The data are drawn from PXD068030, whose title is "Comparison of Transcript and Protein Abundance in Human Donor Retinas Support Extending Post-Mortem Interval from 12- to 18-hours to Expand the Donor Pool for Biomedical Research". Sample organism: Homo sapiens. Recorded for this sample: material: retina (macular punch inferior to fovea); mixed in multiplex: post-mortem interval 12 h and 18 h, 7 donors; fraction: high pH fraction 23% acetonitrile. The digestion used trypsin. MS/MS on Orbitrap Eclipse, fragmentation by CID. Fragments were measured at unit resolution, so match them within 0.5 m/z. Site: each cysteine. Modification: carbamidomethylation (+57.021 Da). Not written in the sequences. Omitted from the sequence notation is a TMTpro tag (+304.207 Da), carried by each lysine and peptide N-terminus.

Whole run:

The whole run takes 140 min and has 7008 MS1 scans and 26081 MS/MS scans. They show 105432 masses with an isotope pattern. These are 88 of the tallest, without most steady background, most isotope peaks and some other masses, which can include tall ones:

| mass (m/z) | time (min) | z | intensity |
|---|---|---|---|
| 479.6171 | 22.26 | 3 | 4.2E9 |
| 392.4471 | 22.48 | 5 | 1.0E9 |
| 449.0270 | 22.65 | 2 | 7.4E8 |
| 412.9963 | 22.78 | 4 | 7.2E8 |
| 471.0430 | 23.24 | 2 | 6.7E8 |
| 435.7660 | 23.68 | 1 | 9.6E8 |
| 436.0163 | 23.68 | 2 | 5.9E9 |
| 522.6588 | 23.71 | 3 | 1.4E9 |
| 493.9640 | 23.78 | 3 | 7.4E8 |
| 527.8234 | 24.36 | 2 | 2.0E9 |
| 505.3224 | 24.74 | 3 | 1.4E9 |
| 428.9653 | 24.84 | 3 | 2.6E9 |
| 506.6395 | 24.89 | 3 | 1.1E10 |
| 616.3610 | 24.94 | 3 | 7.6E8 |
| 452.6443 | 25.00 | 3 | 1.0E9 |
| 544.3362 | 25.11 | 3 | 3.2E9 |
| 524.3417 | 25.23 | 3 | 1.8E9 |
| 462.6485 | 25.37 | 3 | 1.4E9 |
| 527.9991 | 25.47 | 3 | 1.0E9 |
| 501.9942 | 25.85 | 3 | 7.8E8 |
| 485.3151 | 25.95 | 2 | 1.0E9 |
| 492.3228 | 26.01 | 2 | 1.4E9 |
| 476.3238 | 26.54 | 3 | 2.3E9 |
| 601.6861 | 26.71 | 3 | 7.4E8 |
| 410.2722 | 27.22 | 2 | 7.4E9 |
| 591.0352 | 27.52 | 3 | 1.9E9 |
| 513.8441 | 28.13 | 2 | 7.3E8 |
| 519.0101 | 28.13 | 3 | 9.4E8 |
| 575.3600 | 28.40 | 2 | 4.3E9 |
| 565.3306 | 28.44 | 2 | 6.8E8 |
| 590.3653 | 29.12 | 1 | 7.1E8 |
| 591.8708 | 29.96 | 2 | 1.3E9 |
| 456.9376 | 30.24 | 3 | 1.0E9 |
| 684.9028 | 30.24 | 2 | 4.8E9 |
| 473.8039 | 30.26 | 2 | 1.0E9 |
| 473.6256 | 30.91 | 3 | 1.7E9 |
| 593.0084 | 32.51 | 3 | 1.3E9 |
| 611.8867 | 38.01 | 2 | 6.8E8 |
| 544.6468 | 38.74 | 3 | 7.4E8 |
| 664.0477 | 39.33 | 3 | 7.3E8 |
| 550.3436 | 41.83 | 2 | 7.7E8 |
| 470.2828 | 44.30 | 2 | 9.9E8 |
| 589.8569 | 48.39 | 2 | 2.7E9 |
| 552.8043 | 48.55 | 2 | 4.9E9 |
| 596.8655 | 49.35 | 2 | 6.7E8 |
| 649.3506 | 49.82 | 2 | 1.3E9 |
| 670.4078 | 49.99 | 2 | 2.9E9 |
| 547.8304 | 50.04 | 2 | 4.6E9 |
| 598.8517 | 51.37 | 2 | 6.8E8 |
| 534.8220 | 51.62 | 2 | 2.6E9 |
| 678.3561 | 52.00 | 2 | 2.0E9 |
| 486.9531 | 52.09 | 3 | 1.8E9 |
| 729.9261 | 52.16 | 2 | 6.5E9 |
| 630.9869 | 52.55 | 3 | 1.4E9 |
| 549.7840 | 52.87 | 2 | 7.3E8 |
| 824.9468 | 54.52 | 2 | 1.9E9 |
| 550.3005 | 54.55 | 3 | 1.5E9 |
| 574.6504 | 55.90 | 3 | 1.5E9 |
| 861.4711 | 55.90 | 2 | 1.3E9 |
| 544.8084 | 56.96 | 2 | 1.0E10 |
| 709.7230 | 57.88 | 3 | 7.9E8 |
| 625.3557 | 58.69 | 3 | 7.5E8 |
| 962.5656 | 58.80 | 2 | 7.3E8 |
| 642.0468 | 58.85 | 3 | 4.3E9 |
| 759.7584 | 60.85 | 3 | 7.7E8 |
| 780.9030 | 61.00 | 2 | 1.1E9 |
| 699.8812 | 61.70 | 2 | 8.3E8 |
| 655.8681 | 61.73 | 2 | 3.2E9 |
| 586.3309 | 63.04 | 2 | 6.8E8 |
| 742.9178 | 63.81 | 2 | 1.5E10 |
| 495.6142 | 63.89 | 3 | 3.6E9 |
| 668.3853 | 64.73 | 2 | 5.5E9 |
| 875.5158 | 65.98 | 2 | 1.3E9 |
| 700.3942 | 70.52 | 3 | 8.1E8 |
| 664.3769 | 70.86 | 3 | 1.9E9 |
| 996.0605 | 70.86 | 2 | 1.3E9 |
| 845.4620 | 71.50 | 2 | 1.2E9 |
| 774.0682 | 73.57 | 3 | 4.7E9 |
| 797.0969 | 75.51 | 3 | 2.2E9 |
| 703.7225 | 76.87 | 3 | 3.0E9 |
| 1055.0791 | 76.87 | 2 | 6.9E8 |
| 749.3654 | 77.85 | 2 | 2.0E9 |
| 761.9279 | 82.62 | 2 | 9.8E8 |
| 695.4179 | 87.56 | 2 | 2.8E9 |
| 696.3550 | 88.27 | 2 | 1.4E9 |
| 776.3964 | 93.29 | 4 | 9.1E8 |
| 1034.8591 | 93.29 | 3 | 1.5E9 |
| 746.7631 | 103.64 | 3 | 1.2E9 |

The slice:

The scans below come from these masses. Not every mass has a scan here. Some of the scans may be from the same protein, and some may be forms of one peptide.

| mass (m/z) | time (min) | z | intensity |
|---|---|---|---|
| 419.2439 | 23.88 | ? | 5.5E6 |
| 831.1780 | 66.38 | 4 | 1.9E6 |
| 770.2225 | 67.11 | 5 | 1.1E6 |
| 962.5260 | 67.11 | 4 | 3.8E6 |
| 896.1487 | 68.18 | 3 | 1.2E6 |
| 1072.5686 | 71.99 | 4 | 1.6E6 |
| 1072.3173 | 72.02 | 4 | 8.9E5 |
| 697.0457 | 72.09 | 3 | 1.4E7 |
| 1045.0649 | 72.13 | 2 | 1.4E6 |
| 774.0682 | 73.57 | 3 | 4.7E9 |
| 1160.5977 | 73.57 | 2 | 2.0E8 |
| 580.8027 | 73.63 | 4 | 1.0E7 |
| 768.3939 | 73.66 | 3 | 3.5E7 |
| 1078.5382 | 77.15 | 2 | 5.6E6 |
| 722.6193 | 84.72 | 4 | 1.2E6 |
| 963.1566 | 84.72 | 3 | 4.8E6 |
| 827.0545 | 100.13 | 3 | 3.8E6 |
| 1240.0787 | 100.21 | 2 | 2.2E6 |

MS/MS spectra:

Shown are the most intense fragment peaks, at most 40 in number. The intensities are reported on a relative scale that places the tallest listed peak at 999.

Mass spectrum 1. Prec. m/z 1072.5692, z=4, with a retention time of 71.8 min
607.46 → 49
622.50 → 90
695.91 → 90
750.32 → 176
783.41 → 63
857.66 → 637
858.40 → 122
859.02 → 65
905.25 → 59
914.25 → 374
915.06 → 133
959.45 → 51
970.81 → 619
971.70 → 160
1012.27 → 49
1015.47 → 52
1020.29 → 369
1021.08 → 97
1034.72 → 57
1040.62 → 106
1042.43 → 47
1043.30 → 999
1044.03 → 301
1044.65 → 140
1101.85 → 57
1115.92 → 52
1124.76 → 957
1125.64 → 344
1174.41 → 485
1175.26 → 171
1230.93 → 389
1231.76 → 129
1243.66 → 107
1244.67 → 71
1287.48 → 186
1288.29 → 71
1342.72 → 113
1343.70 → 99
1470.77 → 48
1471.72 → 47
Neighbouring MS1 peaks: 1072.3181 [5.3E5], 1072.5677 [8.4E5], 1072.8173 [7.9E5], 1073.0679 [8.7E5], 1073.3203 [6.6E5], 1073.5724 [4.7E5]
Assignment: SLGPNQENVVQNEIIVYPENTEDNMKN(+0.98)GVK at M+1
ID confidence: 0.70
Other possibilities: SLGPNQENVVQNEIIVYPEN(+0.98)TEDNMKNGVK at M+1 (0.05); SLGPNQENVVQNEIIVYPENTEDN(+0.98)MKNGVK at M+1 (0.05)
Peaks accounted for (best match): 607.46 y3, 622.50 b9^2+, 783.41 y15^3+, 857.66 b13^2+, 914.25 b14^2+, 970.81 b15^2+, 1015.47 y21^3+, 1020.29 b16^2+, 1043.30 y13^2+, 1101.85 b17^2+, 1124.76 y14^2+, 1174.41 y15^2+, 1230.93 y16^2+, 1243.66 b9, 1244.67 b9 isotope, 1287.48 y17^2+, 1342.72 b10, 1343.70 b10 isotope, 1470.77 b11, 1471.72 b11 isotope

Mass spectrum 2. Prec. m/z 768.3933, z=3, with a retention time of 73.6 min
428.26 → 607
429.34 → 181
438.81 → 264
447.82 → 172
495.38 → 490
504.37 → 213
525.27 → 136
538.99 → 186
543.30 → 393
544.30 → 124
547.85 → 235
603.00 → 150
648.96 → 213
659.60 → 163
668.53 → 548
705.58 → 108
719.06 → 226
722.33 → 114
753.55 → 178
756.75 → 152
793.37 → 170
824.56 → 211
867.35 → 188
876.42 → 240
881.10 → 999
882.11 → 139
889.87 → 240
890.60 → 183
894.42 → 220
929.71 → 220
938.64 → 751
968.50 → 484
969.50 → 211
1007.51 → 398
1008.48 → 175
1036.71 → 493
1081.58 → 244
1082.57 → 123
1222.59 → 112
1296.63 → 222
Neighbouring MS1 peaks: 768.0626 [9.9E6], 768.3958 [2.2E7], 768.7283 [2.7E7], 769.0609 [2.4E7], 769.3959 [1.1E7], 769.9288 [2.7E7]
Assignment: ACADATLSQITNN(-17.03)IDPVGR
ID confidence: 0.55
Other possibilities: ACADATLSQITN(-17.03)NIDPVGR (0.20)
Same sequence; the site is what is uncertain.
Peaks accounted for (best match): 428.26 y4, 429.34 y4 isotope, 504.37 b7^2+, 525.27 y5-18, 543.30 y5, 544.30 y5 isotope, 603.00 b9-18^2+, 648.96 y12^2+, 668.53 b10^2+, 705.58 y13^2+, 719.06 b11^2+, 722.33 b4, 793.37 b5, 824.56 b13^2+, 867.35 y8, 876.42 b6-18, 881.10 b14^2+, 894.42 b6, 938.64 b15^2+, 968.50 y9, 969.50 y9 isotope, 1007.51 b7, 1008.48 b7 isotope, 1036.71 b17^2+, 1081.58 y10, 1082.57 y10 isotope, 1222.59 b9, 1296.63 y12

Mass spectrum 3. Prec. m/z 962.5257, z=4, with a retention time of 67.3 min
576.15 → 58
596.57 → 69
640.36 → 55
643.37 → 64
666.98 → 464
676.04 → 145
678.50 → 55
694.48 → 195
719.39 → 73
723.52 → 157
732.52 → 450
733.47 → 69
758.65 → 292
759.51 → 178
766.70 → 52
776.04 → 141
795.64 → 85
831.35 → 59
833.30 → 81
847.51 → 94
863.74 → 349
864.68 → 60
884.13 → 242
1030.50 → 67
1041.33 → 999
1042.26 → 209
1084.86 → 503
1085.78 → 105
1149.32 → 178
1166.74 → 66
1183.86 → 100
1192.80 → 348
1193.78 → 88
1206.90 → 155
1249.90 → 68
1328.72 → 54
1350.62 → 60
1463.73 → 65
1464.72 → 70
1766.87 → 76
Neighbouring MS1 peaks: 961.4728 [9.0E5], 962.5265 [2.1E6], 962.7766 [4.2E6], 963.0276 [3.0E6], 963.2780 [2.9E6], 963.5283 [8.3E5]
Assignment: ETAIQTEDSAISESPEEPLPNLKPKPN
ID confidence: 0.99
Other possibilities: none found
Peaks accounted for: 596.57 y5^2+, 640.36 b9^2+, 676.04 b10^2+, 694.48 y13^3+, 719.39 b4, 723.52 y14^3+ or b11-18^2+, 732.52 b11^2+, 758.65 y8^2+, 759.51 y4, 766.70 y15^3+, 776.04 b12^2+, 795.64 y16^3+, 831.35 b13-18^2+, 833.30 y17^3+, 847.51 b5, 863.74 y10^2+, 884.13 b14^2+, 1041.33 y13^2+, 1084.86 y14^2+, 1149.32 y15^2+, 1166.74 b19^2+, 1183.86 y16-18^2+, 1192.80 y16^2+, 1350.62 b10, 1463.73 b11, 1464.72 b11 isotope, 1766.87 b14

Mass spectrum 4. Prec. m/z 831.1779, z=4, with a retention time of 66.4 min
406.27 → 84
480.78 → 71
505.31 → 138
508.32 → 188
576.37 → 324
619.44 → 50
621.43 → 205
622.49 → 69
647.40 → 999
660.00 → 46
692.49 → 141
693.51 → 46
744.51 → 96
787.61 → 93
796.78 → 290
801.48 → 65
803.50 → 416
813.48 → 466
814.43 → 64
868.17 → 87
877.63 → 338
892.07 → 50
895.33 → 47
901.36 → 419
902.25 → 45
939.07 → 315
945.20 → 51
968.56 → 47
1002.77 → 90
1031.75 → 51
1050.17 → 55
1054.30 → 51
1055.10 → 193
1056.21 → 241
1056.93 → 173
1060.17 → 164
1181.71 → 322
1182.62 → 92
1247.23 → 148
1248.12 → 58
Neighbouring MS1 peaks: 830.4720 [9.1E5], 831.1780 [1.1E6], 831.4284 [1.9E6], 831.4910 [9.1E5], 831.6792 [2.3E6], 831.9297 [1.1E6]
Assignment: DWQSETIEYKDDQDMHALGK
ID confidence: 0.99
Other possibilities: none found
Peaks accounted for: 480.78 y6^2+, 508.32 y2, 621.43 y3, 622.49 y3 isotope, 647.40 b8^2+, 660.00 y9^2+, 692.49 y4, 693.51 y4 isotope, 803.50 b4-18, 877.63 b16^3+, 901.36 b17^3+, 939.07 b18^3+, 945.20 b10^2+, 1002.77 b11^2+, 1060.17 b12^2+, 1181.71 b14^2+, 1247.23 b15^2+

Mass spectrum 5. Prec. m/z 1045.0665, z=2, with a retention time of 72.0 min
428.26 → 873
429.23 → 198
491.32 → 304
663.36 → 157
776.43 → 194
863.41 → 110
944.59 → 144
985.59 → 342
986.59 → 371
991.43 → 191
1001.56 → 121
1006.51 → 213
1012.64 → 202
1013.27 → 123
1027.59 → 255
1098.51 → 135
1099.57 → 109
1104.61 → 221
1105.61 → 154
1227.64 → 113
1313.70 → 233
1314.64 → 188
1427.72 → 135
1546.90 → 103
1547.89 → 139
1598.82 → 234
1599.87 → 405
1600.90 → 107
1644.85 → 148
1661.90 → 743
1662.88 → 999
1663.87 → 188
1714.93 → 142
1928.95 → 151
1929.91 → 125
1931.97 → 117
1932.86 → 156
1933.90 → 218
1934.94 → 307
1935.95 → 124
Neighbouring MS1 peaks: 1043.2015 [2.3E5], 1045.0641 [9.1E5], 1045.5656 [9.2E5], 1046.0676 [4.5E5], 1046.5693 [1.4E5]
Assignment: ADATLSQITNNIDPVGR
ID confidence: 0.99
Other possibilities: none found
Peaks accounted for: 428.26 y4, 429.23 y4 isotope, 491.32 b2, 663.36 b4, 776.43 b5, 863.41 b6, 985.59 y9, 991.43 b7, 1098.51 y10, 1099.57 y10 isotope, 1104.61 b8, 1105.61 b8 isotope, 1313.70 y12, 1314.64 y12 isotope, 1546.90 b12, 1598.82 y15, 1644.85 b13-17, 1661.90 b13

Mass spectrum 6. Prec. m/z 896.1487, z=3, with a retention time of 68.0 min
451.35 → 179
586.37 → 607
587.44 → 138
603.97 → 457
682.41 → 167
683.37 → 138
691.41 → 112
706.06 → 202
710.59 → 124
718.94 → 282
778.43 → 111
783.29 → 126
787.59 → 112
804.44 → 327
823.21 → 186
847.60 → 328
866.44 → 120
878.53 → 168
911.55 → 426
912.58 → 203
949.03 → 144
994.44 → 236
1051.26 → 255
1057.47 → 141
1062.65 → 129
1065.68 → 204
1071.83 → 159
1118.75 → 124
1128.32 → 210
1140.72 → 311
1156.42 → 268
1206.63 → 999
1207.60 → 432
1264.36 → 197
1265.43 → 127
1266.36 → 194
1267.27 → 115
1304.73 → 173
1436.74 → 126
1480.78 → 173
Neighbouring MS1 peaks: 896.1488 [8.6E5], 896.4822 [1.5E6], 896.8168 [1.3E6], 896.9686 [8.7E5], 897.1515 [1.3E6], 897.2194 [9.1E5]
Assignment: APLPPMPASQSVPQDLAHIQER
ID confidence: 0.90
Other possibilities: none found
Peaks accounted for: 586.37 b3, 587.44 b3 isotope, 603.97 y10^2+, 682.41 y5, 691.41 b11^2+, 804.44 y14^2+, 866.44 y7, 911.55 b6, 912.58 b6 isotope, 1051.26 y19^2+, 1062.65 b18-18^2+ or b8-17, 1071.83 b18^2+, 1128.32 b19^2+, 1156.42 y21^2+, 1206.63 y10, 1207.60 y10 isotope, 1480.78 b12

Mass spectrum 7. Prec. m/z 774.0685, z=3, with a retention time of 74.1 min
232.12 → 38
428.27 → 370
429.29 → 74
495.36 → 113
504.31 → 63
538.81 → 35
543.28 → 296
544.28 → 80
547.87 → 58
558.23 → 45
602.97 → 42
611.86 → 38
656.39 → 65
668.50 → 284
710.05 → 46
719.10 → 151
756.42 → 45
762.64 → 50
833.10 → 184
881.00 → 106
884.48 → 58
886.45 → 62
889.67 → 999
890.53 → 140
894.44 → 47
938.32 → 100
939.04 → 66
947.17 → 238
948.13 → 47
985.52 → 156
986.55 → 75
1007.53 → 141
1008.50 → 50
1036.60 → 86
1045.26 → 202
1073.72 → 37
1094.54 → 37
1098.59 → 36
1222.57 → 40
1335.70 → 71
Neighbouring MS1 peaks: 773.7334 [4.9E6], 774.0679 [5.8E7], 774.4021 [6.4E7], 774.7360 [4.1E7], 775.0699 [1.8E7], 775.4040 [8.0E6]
Compared with scan 5, the neutral mass is about 231.07 Da heavier. The peaks in common include that scan's y4, y9 and y10. Moved by the same mass: scan 5's b4 to 894.44 (b6 here), b5 to 1007.53 (b7 here), b6 to 1094.54 (b8 here), b7 to 1222.57 (b9 here), b8 to 1335.70 (b10 here).
Assignment: ACADATLSQITNNIDPVGR
ID confidence: 0.99
Other possibilities: none found
Peaks accounted for: 232.12 y2, 428.27 y4, 429.29 y4 isotope, 504.31 b7^2+, 543.28 y5, 544.28 y5 isotope, 602.97 b9-18^2+, 611.86 b9^2+, 656.39 y6, 668.50 b10^2+, 710.05 b11-18^2+, 719.10 b11^2+, 833.10 b13^2+, 884.48 y8, 889.67 b14^2+, 894.44 b6, 938.32 b15-18^2+, 947.17 b15^2+, 985.52 y9, 1007.53 b7, 1008.50 b7 isotope, 1045.26 b17^2+, 1073.72 b18^2+, 1094.54 b8, 1098.59 y10, 1222.57 b9, 1335.70 b10

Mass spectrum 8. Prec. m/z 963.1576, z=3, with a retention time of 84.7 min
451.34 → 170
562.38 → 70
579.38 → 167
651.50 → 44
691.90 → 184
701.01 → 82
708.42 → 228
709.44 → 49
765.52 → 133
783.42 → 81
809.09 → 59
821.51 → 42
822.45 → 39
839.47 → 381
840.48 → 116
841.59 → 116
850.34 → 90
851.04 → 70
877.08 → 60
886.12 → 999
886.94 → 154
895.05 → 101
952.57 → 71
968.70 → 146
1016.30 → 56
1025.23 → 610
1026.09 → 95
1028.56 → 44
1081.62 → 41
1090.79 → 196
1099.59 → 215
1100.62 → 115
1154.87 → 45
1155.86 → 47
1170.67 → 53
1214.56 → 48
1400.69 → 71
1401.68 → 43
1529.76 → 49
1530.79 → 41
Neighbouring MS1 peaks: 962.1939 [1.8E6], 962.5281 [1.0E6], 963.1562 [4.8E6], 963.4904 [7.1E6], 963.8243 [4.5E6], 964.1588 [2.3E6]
Assignment: YTDVSSAADSVESTAFIMEQK
ID confidence: 0.99
Other possibilities: none found
Peaks accounted for: 451.34 y1, 562.38 y2-17, 579.38 y2, 651.50 b10^2+, 691.90 b11-18^2+, 701.01 b11^2+, 708.42 y3, 709.44 y3 isotope, 765.52 b12^2+, 783.42 b4, 809.09 b13^2+, 821.51 y4-18, 839.47 y4, 840.48 y4 isotope, 850.34 b14-18^2+, 886.12 b15-18^2+ or y13-18^2+, 895.05 b15^2+ or y13^2+, 952.57 y5, 968.70 b16^2+, 1025.23 b17^2+, 1028.56 b7, 1090.79 b18^2+, 1099.59 y6 or b8, 1170.67 y7, 1214.56 b9, 1400.69 b11, 1401.68 b11 isotope, 1529.76 b12, 1530.79 b12 isotope

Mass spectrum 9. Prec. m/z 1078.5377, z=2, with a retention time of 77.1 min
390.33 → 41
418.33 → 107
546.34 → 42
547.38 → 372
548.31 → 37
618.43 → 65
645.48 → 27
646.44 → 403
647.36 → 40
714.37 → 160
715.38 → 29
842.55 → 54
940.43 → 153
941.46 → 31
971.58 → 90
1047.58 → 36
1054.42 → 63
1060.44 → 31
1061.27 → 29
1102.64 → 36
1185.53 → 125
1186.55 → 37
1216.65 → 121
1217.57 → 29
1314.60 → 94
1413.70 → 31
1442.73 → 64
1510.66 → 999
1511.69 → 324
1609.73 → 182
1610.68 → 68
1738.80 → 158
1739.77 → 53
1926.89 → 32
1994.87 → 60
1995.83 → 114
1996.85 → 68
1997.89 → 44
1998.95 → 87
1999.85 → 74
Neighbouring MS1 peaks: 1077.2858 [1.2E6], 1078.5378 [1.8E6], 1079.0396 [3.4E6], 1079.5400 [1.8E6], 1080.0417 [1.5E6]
Assignment: LEVPVEMNPEGYMTSR
ID confidence: 0.99
Other possibilities: none found
Peaks accounted for: 390.33 a1, 418.33 b1, 547.38 b2, 548.31 b2 isotope, 618.43 a3, 646.44 b3, 647.36 b3 isotope, 714.37 y6, 715.38 y6 isotope, 842.55 b5, 940.43 y8, 941.46 y8 isotope, 971.58 b6, 1054.42 y9, 1102.64 b7, 1185.53 y10, 1186.55 y10 isotope, 1216.65 b8, 1217.57 b8 isotope, 1314.60 y11, 1413.70 y12, 1442.73 b10, 1510.66 y13, 1511.69 y13 isotope, 1609.73 y14, 1610.68 y14 isotope, 1738.80 y15, 1739.77 y15 isotope

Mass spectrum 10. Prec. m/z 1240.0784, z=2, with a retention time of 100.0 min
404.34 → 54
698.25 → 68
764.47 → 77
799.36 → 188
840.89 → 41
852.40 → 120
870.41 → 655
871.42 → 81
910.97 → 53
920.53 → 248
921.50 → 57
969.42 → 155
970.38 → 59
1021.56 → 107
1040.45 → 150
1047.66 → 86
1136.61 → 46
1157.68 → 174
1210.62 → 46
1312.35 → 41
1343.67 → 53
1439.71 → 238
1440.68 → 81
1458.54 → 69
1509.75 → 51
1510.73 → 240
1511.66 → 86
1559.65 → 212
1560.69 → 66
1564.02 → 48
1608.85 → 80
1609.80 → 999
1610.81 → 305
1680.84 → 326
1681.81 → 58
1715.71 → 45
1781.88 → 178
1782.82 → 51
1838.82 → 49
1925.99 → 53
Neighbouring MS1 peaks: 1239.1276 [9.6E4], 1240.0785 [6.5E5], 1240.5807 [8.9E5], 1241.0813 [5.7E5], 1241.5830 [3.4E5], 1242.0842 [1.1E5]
Assignment: VSCLGVTDDGMAVATGSWDSF
ID confidence: 0.99
Other possibilities: none found
Peaks accounted for: 404.34 b1, 698.25 y6, 764.47 b4, 799.36 y7, 852.40 y8-18, 870.41 y8, 871.42 y8 isotope, 920.53 b6, 921.50 b6 isotope, 969.42 y9, 970.38 y9 isotope, 1021.56 b7, 1040.45 y10, 1136.61 b8, 1210.62 y12-18, 1343.67 y13, 1439.71 b11, 1440.68 b11 isotope, 1458.54 y14, 1510.73 b12, 1511.66 b12 isotope, 1559.65 y15, 1560.69 y15 isotope, 1609.80 b13, 1610.81 b13 isotope, 1680.84 b14, 1681.81 b14 isotope, 1715.71 y17, 1781.88 b15, 1782.82 b15 isotope, 1838.82 b16, 1925.99 b17

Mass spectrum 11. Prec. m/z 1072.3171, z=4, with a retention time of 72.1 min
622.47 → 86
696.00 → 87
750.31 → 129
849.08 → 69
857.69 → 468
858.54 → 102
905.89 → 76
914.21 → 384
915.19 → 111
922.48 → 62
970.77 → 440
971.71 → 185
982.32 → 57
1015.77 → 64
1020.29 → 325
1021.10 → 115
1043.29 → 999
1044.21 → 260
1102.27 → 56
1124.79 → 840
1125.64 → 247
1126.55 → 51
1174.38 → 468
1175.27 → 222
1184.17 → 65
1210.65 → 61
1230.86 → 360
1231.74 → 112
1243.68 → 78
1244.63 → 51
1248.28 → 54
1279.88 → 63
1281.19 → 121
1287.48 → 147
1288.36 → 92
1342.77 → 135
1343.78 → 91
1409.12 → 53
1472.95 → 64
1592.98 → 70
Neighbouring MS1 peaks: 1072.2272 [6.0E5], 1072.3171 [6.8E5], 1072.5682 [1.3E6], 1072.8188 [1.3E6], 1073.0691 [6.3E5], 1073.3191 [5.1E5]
Assignment: SLGPNQENVVQNEIIVYPENTEDNMKN(+0.98)GVK
ID confidence: 0.60
Other possibilities: SLGPNQENVVQNEIIVYPENTEDN(+0.98)MKNGVK (0.10); SLGPNQENVVQNEIIVYPEN(+0.98)TEDNMKNGVK (0.10)
Same sequence; the site is what is uncertain.
Peaks accounted for (best match): 622.47 b9^2+, 857.69 b13^2+, 914.21 b14^2+, 970.77 b15^2+, 982.32 y20^3+, 1020.29 b16^2+, 1043.29 y13^2+, 1124.79 y14^2+, 1174.38 y15^2+, 1230.86 y16^2+, 1243.68 b9, 1244.63 b9 isotope, 1287.48 y17^2+, 1342.77 b10, 1343.78 b10 isotope, 1409.12 y19^2+, 1472.95 y20^2+

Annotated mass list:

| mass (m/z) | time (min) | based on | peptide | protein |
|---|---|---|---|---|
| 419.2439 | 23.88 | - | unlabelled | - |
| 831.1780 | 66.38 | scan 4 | DWQSETIEYKDDQDMHALGK | COBLL1 |
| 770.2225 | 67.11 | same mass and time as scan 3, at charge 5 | ETAIQTEDSAISESPEEPLPNLKPKPN | COBLL1 |
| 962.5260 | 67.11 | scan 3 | ETAIQTEDSAISESPEEPLPNLKPKPN | COBLL1 |
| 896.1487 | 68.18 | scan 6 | APLPPMPASQSVPQDLAHIQER | COBLL1 |
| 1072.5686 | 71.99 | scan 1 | SLGPNQENVVQNEIIVYPENTEDNMKN(+0.98)GVK at M+1 (uncertain) | COBLL1 |
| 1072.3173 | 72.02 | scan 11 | SLGPNQENVVQNEIIVYPENTEDNMKN(+0.98)GVK (uncertain) | COBLL1, if the peptide is right |
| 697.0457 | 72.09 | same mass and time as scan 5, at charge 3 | ADATLSQITNNIDPVGR | GNB1 |
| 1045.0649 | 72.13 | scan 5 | ADATLSQITNNIDPVGR | GNB1 |
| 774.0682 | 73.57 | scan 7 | ACADATLSQITNNIDPVGR | GNB1 |
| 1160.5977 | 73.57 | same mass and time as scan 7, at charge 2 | ACADATLSQITNNIDPVGR | GNB1 |
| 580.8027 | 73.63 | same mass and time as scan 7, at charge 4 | ACADATLSQITNNIDPVGR | GNB1 |
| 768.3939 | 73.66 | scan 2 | ACADATLSQITNN(-17.03)IDPVGR (uncertain) | GNB1, if the peptide is right |
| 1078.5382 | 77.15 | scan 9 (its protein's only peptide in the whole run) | LEVPVEMNPEGYMTSR | BCAM (rests on one peptide) |
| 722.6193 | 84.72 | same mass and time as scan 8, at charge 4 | YTDVSSAADSVESTAFIMEQK | COBLL1 |
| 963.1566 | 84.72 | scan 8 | YTDVSSAADSVESTAFIMEQK | COBLL1 |
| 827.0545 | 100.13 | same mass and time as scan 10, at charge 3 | VSCLGVTDDGMAVATGSWDSF | GNB1 (or a close relative) |
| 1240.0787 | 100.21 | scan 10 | VSCLGVTDDGMAVATGSWDSF | GNB1 (or a close relative) |

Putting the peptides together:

- Scans 1, 3, 4, 6 and 8: 5 peptides of Cordon-bleu protein-like 1 (COBLL1, Q53SF7). These scans cover residues 30-50, 295-316, 511-540, 747-766 and 775-801 of its 1128 residues. Scan 11 may belong here too.
- Scans 5, 7 and 10: 3 peptides of Guanine nucleotide-binding protein G(I)/G(S)/G(T) subunit beta-1 (GNB1, P62873). These scans cover residues 24-42 and 315-335 of its 340 residues. 1 of the peptides could also come from a close relative. Scan 2 may belong here too.